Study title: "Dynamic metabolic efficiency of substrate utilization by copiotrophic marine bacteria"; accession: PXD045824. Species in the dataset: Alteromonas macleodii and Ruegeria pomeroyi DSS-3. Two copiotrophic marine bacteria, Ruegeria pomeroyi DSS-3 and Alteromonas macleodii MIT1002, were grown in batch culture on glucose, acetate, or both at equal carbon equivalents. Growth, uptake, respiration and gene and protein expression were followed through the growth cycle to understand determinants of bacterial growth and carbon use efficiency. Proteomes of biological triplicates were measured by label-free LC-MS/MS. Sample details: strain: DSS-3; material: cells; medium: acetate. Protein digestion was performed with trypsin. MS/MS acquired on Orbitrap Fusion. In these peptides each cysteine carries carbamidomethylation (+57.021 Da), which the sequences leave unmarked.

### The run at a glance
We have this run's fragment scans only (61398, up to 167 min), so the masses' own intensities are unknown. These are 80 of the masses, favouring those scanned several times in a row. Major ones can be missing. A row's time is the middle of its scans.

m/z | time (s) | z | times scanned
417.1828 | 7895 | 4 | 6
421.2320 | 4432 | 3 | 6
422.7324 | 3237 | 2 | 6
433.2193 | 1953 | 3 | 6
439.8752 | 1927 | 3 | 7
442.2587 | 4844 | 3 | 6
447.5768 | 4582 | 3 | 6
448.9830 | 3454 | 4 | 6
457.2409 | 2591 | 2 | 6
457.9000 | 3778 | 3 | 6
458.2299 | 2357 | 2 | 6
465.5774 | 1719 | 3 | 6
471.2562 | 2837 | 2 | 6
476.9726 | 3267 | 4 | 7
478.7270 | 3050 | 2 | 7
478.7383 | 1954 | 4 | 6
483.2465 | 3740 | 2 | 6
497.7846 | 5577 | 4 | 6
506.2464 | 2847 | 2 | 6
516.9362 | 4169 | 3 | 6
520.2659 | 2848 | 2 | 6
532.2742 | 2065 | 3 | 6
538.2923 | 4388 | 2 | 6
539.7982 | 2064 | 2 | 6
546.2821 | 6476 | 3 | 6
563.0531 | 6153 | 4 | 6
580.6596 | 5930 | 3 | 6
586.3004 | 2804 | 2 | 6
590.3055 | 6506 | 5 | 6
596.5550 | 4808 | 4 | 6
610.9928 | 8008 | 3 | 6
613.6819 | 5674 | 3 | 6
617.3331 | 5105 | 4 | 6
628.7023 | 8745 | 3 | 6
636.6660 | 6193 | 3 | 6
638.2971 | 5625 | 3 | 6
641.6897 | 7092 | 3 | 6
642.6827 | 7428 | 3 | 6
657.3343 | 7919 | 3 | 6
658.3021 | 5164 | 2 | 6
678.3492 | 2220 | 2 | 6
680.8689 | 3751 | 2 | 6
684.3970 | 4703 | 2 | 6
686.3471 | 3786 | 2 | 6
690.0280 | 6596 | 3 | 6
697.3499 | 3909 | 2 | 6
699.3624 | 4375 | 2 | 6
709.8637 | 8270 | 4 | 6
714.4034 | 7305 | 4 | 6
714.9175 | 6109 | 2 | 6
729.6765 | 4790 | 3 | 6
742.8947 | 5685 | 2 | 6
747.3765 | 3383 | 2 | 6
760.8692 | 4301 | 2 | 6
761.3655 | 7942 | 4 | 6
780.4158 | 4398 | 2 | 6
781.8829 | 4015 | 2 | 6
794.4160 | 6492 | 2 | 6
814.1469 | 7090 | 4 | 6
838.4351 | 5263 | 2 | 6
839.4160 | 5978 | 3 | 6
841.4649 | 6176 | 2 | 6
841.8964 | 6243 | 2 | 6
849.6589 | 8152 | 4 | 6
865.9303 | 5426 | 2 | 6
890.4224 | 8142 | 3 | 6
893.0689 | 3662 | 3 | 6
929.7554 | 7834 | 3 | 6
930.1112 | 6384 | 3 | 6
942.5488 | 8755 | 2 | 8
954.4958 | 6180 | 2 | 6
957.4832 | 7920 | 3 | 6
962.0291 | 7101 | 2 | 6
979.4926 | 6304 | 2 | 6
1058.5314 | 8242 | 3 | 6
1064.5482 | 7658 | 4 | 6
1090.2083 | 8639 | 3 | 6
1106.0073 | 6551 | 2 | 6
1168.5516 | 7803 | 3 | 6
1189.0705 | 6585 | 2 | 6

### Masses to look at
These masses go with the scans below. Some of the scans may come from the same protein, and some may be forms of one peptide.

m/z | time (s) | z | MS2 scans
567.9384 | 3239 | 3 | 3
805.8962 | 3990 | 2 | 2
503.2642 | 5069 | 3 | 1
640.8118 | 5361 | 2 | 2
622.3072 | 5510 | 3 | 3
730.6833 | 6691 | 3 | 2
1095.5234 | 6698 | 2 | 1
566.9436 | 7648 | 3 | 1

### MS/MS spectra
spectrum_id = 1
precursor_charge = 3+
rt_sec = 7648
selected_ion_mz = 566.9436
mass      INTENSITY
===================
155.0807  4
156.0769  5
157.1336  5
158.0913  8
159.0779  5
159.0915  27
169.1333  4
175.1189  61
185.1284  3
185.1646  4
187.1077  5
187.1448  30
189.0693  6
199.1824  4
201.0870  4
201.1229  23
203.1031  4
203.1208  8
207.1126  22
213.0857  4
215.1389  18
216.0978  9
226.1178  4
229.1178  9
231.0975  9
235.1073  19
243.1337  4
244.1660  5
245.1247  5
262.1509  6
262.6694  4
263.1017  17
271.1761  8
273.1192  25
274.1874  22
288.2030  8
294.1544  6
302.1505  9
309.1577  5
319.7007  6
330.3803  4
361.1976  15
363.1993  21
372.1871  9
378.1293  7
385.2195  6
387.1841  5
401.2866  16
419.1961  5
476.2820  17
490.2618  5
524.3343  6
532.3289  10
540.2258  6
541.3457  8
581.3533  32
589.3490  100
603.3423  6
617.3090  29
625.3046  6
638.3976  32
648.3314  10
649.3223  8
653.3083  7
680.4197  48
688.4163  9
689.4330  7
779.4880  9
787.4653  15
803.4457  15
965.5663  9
Peak identities:
589.3490  y_5
175.1189  y_1
273.1192  b_3
401.2866  y_3
803.4457  y_7
532.3289  y_4
688.4163  y_6
216.0978  b_2
302.1505  internal GMI
372.1871  b_4
288.2030  y_2
271.1761  y_2-NH3
158.0913  y_1-NH3
378.1293  internal DFD
245.1247  a_3
Assignment: SQGVFDFDDVGMIIR (prob. 99%)

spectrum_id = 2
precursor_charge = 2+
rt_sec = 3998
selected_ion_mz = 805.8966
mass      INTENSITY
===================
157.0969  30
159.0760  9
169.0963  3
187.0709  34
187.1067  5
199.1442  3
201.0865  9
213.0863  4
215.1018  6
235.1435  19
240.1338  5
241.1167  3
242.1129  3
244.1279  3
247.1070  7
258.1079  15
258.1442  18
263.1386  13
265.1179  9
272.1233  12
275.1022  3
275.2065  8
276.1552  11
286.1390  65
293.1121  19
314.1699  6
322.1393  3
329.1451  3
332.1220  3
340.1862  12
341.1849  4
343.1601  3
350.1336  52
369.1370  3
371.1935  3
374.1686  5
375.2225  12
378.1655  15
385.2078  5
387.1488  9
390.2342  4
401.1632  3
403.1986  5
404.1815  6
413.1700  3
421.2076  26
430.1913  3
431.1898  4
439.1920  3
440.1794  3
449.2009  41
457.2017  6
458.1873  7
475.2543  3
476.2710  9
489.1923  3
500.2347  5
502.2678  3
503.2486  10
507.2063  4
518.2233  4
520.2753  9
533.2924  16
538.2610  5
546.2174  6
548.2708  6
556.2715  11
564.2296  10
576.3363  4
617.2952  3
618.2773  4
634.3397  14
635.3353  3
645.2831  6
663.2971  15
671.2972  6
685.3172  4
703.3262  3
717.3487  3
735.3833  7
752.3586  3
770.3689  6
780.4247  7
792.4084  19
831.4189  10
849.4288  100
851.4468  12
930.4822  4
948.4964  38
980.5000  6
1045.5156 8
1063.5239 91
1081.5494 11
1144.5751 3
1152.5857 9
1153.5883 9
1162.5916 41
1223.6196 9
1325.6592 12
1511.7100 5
Peak identities:
849.4288  y_9
1063.5239  y_11
286.1390  b_3
350.1336  internal GEY
1162.5916  y_12
449.2009  b_4
948.4964  y_10
157.0969  b_2
421.2076  a_4
235.1435  internal YV-CO
792.4084  y_8
293.1121  internal EY
258.1442  a_3
533.2924  y_5
663.2971  b_6
378.1655  internal YVD
634.3397  y_6
263.1386  internal YV
1325.6592  y_13
272.1233  internal DVG
375.2225  y_3
276.1552  y_2
831.4189  y_9-H2O
520.2753  a_5
265.1179  internal EY-CO
159.0760  internal GT
476.2710  y_4
1045.5156  y_11-H2O
735.3833  y_7
215.1018  internal VD
548.2708  b_5
645.2831  b_6-H2O
314.1699  internal VDV
187.1067  internal VD-CO
1511.7100  y_15
431.1898  b_4-H2O
507.2063  internal EYVD
930.4822  y_10-H2O
329.1451  internal DVGG
1144.5751  y_12-H2O
275.1022  internal EY-H2O
332.1220  internal GEY-H2O
371.1935  internal VDVG
Assignment: VGEYVDVGGTTGTVEK (prob. 99%)
Probable co-eluting peptide: DAAEAATEAGFSVDKK (2+), giving b_2 187.0709, b_3 258.1079, y_2 275.2065, b_4 387.1488, y_3 390.2342, b_5 458.1873, y_5 576.3363, y_7 780.4247, y_9 980.5000, y_10 1081.5494, y_11 1152.5857, y_12 1223.6196

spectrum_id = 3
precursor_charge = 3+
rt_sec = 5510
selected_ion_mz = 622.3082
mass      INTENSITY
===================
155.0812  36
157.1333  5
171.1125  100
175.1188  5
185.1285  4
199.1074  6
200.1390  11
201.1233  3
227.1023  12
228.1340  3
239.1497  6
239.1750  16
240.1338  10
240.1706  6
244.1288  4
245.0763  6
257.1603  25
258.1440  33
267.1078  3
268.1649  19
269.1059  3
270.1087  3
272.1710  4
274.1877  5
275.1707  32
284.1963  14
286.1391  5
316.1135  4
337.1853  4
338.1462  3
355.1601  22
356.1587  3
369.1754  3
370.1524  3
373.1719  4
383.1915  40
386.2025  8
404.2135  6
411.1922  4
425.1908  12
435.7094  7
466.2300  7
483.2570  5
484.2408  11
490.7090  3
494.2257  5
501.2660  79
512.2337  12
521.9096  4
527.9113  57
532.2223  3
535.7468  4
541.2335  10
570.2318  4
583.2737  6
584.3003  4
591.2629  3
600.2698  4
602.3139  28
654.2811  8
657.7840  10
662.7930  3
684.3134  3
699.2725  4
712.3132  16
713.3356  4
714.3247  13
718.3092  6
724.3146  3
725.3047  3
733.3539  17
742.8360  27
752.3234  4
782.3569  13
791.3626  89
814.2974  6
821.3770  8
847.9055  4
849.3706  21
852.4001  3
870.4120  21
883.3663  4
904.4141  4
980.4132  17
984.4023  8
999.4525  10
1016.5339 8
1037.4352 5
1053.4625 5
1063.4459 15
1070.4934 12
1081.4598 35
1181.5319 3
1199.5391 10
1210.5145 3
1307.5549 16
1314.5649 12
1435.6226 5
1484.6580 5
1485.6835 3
Peak identities:
171.1125  b_2
791.3626  y_14++
501.2660  y_4
527.9113  y_14+++
383.1915  internal PGLD
155.0812  internal PG
258.1440  y_2-NH3
275.1707  y_2
602.3139  y_5
742.8360  y_13++
257.1603  y_2-H2O
355.1601  internal PEQ
870.4120  y_7
268.1649  internal IPG
733.3539  y_6
284.1963  b_3
714.3247  y_12++
782.3569  y_14-H2O++
227.1023  internal PE
1070.4934  y_9
512.2337  internal PGLDE
1314.5649  y_11
484.2408  y_4-NH3
657.7840  y_11++
999.4525  y_8
1199.5391  y_10
386.2025  y_3-H2O
435.7094  y_7++
199.1074  internal TP
404.2135  y_3
583.2737  internal PGLDEA
245.0763  internal DE
1053.4625  y_9-NH3
483.2570  y_4-H2O
286.1391  internal GLD
1484.6580  y_13
157.1333  internal AI-CO
600.2698  y_10++
584.3003  y_5-H2O
316.1135  internal DEA
185.1285  internal AI
847.9055  y_15++
535.7468  y_9++
852.4001  y_7-H2O
591.2629  y_10-H2O++
370.1524  internal HMT
338.1462  internal AEH
267.1078  internal EH
269.1059  internal HM
1181.5319  y_10-H2O
Assignment: VAIPGLDEAEHMTPEQK (prob. 99%)

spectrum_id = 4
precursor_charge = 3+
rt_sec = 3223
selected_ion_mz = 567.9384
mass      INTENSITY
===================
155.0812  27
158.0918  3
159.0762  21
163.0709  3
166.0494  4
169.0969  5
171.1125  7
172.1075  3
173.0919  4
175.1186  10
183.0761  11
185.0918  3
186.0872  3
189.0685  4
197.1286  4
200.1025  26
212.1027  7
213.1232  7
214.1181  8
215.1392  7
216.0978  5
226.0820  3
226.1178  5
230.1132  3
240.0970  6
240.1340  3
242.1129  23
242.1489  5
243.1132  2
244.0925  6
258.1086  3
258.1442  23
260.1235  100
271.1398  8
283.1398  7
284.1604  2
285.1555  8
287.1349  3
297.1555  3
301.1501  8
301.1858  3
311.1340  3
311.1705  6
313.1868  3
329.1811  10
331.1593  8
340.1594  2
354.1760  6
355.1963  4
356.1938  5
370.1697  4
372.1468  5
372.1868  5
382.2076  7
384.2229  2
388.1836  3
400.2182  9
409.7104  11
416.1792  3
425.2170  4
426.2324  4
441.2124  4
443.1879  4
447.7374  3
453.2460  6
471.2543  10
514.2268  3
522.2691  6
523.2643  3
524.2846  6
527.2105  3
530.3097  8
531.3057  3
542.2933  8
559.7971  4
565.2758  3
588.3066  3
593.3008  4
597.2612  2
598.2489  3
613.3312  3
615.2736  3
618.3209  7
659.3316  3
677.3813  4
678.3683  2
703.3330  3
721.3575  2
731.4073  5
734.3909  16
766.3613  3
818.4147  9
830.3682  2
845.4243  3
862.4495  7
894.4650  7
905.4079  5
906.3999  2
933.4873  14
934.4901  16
Peak identities:
260.1235  y_3
258.1442  b_3
242.1129  y_3-H2O
159.0762  b_2
471.2543  b_6
329.1811  b_4
400.2182  b_5
542.2933  b_7
285.1555  internal AAAA
214.1181  internal AAA
301.1501  internal QTA
331.1593  y_4
283.1398  internal QTA-H2O
212.1027  internal AAS-H2O
382.2076  b_5-H2O
354.1760  internal QAPG
453.2460  b_6-H2O
311.1705  b_4-H2O
524.2846  b_7-H2O
226.1178  internal APG
242.1489  internal AVA
443.1879  internal ANEQ
441.2124  y_5-H2O
240.1340  b_3-H2O
230.1132  internal AAS
388.1836  internal ASQT
613.3312  b_8
163.0709  y_2
287.1349  internal ASQ
416.1792  internal TANE
297.1555  internal QAP
313.1868  internal AVAA
301.1858  a_4
Assignment: SAVAAAAASQTANEQAPGS (prob. 99%)
Probable co-eluting peptide: AQAQGFGGQIR (2+), giving y_1 175.1186, b_2 200.1025, b_3 271.1398, y_7 734.3909, y_8 862.4495, y_9 933.4873

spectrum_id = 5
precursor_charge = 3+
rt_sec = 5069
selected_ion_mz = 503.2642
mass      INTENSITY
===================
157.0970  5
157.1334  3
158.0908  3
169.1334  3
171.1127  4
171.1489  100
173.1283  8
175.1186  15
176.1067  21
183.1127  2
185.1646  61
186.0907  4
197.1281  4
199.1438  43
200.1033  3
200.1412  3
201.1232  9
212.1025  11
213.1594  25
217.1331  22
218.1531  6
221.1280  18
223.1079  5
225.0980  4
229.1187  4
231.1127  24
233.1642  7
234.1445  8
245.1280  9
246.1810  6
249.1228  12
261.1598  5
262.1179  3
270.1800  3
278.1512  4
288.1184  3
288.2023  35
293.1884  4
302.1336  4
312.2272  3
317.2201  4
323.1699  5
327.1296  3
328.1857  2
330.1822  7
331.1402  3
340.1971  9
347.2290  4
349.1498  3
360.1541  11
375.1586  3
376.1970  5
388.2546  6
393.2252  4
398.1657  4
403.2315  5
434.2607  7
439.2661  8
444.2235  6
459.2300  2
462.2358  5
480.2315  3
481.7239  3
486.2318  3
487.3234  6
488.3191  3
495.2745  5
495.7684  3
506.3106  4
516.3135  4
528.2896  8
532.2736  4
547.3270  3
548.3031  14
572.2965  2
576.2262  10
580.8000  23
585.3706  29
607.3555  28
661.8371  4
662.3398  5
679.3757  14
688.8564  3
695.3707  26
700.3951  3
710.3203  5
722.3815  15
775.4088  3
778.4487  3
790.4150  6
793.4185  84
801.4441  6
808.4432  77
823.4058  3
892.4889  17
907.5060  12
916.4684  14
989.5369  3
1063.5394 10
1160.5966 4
Peak identities:
585.3706  y_5
231.1127  b_2-H2O
580.8000  y_10++
221.1280  a_2
916.4684  y_8
249.1228  b_2
1063.5394  y_9
330.1822  b_3-H2O
246.1810  y_2
801.4441  y_7
293.1884  y_5++
532.2736  y_9++
1160.5966  y_10
700.3951  y_6
488.3191  y_4
Assignment: FTVPFDTDPNKVK (prob. 99%)
Probable co-eluting peptide: VVLFNSLSK (2+), giving b_2 199.1438, y_2 234.1445, b_3 312.2272, y_3 347.2290, y_4 434.2607, y_5 548.3031, y_6 695.3707

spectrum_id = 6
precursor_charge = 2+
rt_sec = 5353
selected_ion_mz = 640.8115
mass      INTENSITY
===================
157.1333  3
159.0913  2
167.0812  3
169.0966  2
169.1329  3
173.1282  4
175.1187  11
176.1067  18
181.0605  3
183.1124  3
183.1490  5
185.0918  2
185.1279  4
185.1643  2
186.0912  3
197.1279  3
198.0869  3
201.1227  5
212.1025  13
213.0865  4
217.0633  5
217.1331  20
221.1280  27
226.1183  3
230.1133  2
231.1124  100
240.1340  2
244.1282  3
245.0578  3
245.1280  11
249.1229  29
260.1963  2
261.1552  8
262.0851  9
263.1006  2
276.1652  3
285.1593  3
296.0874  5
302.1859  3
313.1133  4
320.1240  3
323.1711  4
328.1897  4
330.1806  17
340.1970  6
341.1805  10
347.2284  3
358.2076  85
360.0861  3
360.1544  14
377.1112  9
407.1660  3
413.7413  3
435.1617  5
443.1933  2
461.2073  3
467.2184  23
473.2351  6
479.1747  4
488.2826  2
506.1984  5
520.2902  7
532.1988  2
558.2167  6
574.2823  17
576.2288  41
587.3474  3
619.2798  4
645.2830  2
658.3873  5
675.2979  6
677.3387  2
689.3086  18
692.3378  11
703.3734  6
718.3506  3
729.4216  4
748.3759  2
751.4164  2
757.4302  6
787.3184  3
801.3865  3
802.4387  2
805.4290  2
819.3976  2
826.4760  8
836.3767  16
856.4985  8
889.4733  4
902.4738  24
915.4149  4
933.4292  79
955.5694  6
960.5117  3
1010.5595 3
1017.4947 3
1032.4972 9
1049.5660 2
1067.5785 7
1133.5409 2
Relative to scan 5, this peptide measures about 227.16 Da lighter. Recurring here: scan 5's b_2. Shifted by that mass: that scan's y_4 to 261.1552 (y_2 here), y_5 to 358.2076 (y_3 here), y_6 to 473.2351 (y_4 here), y_7 to 574.2823 (y_5 here), y_8 to 689.3086 (y_6 here).
Peak identities:
231.1124  b_2-H2O
358.2076  y_3
933.4292  y_8
576.2288  internal PFDTD
249.1229  b_2
221.1280  a_2
467.2184  y_8++
217.1331  internal PF-CO
689.3086  y_6
330.1806  b_3-H2O
574.2823  y_5
836.3767  y_7
360.1544  internal PFD
212.1025  internal PN
245.1280  internal PF
341.1805  y_3-NH3
1032.4972  y_9
261.1552  y_2
473.2351  y_4
340.1970  y_3-H2O
201.1227  internal TV
915.4149  y_8-H2O
173.1282  internal TV-CO
479.1747  internal FDTD
213.0865  internal DP
197.1279  internal VP
169.1329  internal VP-CO
244.1282  y_2-NH3
183.1124  internal TV-H2O
1133.5409  y_10
185.0918  internal DP-CO
263.1006  internal FD
Assignment: FTVPFDTDPNK (prob. 99%)
Probable co-eluting peptide: M(ox)NDPIGDMLTR (2+), giving y_1 175.1187, b_2 262.0851, y_2 276.1652, b_3 377.1112, y_4 520.2902, y_6 692.3378, y_8 902.4738, y_9 1017.4947

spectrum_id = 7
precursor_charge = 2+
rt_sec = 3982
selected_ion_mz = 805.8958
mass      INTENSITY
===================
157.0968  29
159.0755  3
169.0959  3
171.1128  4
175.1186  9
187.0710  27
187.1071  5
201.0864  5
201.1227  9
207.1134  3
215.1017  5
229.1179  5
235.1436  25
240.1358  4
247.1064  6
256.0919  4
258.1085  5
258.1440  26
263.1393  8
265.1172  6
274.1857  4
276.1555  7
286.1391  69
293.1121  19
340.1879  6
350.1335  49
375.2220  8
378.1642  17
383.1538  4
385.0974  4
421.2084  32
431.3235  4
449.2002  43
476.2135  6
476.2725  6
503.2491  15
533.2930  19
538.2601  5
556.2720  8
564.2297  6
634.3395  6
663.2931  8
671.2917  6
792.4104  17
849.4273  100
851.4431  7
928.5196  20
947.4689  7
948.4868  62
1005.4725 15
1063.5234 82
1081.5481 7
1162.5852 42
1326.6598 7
The same precursor as scan 2 and at about the same time. Recurring here: that scan's y_4, y_5, y_6, y_8, y_9, y_10, y_11 and y_12.
Peak identities:
849.4273  y_9
1063.5234  y_11
286.1391  b_3
948.4868  y_10
350.1335  internal GEY
449.2002  b_4
1162.5852  y_12
421.2084  a_4
157.0968  b_2
187.0710  internal GE
258.1440  a_3
235.1436  internal YV-CO
533.2930  y_5
293.1121  internal EY
792.4104  y_8
378.1642  internal YVD
201.1227  internal TV
375.2220  y_3
663.2931  b_6
263.1393  internal YV
276.1555  y_2
634.3395  y_6
476.2725  y_4
265.1172  internal EY-CO
187.1071  internal VD-CO
215.1017  internal VD
229.1179  internal VE
159.0755  internal GT
Assignment: VGEYVDVGGTTGTVEK (prob. 99%)

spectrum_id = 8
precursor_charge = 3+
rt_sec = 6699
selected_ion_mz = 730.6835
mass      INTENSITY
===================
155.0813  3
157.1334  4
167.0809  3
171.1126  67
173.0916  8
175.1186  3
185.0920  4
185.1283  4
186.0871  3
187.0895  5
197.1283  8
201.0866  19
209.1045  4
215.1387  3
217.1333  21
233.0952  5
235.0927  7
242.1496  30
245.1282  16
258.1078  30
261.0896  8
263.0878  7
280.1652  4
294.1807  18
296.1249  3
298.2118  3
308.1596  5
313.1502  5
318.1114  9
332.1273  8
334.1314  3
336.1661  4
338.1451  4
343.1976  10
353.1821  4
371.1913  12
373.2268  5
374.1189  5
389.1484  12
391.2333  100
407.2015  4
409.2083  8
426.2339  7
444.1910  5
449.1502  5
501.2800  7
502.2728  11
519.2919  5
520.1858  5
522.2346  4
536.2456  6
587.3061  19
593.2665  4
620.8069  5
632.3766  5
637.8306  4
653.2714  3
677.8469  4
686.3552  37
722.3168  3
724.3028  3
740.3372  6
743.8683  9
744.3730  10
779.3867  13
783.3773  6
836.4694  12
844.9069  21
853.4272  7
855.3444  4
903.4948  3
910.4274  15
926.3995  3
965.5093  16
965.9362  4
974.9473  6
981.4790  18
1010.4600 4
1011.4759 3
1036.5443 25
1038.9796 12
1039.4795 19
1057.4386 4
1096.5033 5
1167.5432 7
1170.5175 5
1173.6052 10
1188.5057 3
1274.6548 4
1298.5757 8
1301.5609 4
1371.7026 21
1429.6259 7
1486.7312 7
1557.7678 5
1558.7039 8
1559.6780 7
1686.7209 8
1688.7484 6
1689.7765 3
Peak identities:
391.2333  y_3
171.1126  b_2
686.3552  y_12++
242.1496  b_3
258.1078  internal GAE
1036.5443  y_9
844.9069  y_15++
217.1333  internal PF-CO
1371.7026  y_12
587.3061  y_10++
1039.4795  y_19++ M+1
201.0866  internal AE
294.1807  y_2
965.5093  y_8
245.1282  internal PF
910.4274  y_16++
779.3867  y_14++
1038.9796  y_19++
389.1484  internal GAEM
371.1913  b_4
836.4694  y_7
1173.6052  y_10
744.3730  y_13++ M+1
343.1976  a_4
318.1114  internal MAD
743.8683  y_13++
261.0896  internal EM
173.0916  internal AE-CO
332.1273  internal AEM
263.0878  internal MM
235.0927  internal MM-CO
1486.7312  y_13
501.2800  y_4-H2O
536.2456  internal PTHAE
974.9473  y_17++
519.2919  y_4
1557.7678  y_14
632.3766  y_5
449.1502  internal MMAD
233.0952  internal EM-CO
336.1661  internal PTH
593.2665  internal PTHAEG
338.1451  internal HAE
1010.4600  y_18++
637.8306  y_11++
209.1045  internal HA
1274.6548  y_11
407.2015  internal PTHA
965.9362  y_17-H2O++
353.1821  b_4-H2O
677.8469  y_12-NH3++
Assignment: IGAEMMADPTHAEGFLQPFK (prob. 99%)

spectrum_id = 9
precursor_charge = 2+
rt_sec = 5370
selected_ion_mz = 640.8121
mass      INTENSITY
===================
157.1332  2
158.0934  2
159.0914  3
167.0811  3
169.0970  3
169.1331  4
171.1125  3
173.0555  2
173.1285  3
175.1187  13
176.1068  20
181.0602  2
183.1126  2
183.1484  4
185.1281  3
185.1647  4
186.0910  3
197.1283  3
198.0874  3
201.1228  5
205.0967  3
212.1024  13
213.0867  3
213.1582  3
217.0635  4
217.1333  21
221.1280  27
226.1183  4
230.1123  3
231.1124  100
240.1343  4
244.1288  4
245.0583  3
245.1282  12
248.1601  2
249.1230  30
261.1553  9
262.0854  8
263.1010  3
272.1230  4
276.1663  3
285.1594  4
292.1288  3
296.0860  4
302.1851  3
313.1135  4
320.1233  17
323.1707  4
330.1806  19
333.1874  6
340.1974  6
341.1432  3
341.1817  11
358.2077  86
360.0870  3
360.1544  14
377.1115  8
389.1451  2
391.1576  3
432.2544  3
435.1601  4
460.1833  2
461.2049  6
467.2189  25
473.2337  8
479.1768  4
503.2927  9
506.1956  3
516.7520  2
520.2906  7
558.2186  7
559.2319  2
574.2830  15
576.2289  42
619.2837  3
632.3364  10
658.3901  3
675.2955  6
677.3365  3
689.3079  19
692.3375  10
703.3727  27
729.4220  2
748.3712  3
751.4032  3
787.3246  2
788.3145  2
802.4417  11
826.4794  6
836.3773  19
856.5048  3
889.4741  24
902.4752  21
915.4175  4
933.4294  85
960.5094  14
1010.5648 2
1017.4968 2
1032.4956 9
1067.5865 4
The same precursor as scan 6 and at about the same time. Recurring here: that scan's y_3, y_4, y_5, y_6, y_7, y_8, y_8++ and y_9.
Peak identities:
231.1124  b_2-H2O
358.2077  y_3
933.4294  y_8
576.2289  internal PFDTD
249.1230  b_2
221.1280  a_2
467.2189  y_8++
217.1333  internal PF-CO
689.3079  y_6
330.1806  b_3-H2O
836.3773  y_7
574.2830  y_5
360.1544  internal PFD
212.1024  internal PN
245.1282  internal PF
341.1817  y_3-NH3
261.1553  y_2
1032.4956  y_9
473.2337  y_4
340.1974  y_3-H2O
461.2049  internal PFDT
201.1228  internal TV
479.1768  internal FDTD
244.1288  y_2-NH3
915.4175  y_8-H2O
169.1331  internal VP-CO
213.0867  internal DP
173.1285  internal TV-CO
197.1283  internal VP
263.1010  internal FD
183.1126  internal TV-H2O
516.7520  y_9++
Assignment: FTVPFDTDPNK (prob. 99%)
Probable co-eluting peptide: M(ox)NDPIGDMLTR (2+), giving y_1 175.1187, b_2 262.0854, y_2 276.1663, b_3 377.1115, y_4 520.2906, y_6 692.3375, y_8 902.4752, y_9 1017.4968

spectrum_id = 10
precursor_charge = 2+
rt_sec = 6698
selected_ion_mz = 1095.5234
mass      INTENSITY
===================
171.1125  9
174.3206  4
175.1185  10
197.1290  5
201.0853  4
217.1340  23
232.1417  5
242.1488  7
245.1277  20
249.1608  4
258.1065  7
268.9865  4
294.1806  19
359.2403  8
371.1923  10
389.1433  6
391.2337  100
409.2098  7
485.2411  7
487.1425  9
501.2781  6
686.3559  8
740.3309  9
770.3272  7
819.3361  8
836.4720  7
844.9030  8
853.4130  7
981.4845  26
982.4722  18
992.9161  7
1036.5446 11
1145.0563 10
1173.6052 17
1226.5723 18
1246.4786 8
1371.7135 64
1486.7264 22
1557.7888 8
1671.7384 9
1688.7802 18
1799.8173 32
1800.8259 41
Same neutral mass as scan 8, at another charge and at about the same time. Recurring here: scan 8's y_7, y_9, y_10, y_12, y_12++, y_13, y_14 and y_15++.
Peak identities:
391.2337  y_3
1371.7135  y_12
1800.8259  b_17 M+1
1799.8173  b_17
217.1340  internal PF-CO
1486.7264  y_13
245.1277  internal PF
294.1806  y_2
1688.7802  y_15
1173.6052  y_10
1036.5446  y_9
371.1923  b_4
171.1125  b_2
1671.7384  b_16
1557.7888  y_14
686.3559  y_12++
844.9030  y_15++
819.3361  b_8
836.4720  y_7
258.1065  internal GAE
242.1488  b_3
501.2781  y_4-H2O
201.0853  internal AE
Assignment: IGAEMMADPTHAEGFLQPFK (prob. 99%)

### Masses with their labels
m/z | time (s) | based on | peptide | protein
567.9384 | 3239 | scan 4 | SAVAAAAASQTANEQAPGS | Mechanosensitive ion channel family protein (Q5LS97)
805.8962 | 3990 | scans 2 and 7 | VGEYVDVGGTTGTVEK | Mechanosensitive ion channel family protein (Q5LS97)
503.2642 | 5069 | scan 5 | FTVPFDTDPNKVK | Mechanosensitive ion channel family protein (Q5LS97)
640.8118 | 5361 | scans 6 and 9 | FTVPFDTDPNK | Mechanosensitive ion channel family protein (Q5LS97)
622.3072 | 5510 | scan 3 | VAIPGLDEAEHMTPEQK | Mechanosensitive ion channel family protein (Q5LS97)
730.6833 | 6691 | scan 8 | IGAEMMADPTHAEGFLQPFK | Mechanosensitive ion channel family protein (Q5LS97)
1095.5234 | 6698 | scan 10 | IGAEMMADPTHAEGFLQPFK | Mechanosensitive ion channel family protein (Q5LS97)
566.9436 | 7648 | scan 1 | SQGVFDFDDVGMIIR | Mechanosensitive ion channel family protein (Q5LS97)

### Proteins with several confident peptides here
- Scans 1, 2, 3, 4, 5, 6, 7, 8, 9 and 10: 7 peptides of Mechanosensitive ion channel family protein (SPO1871, Q5LS97). These scans cover residues 576-591, 631-643, 649-683 and 722-757 of its 757 residues.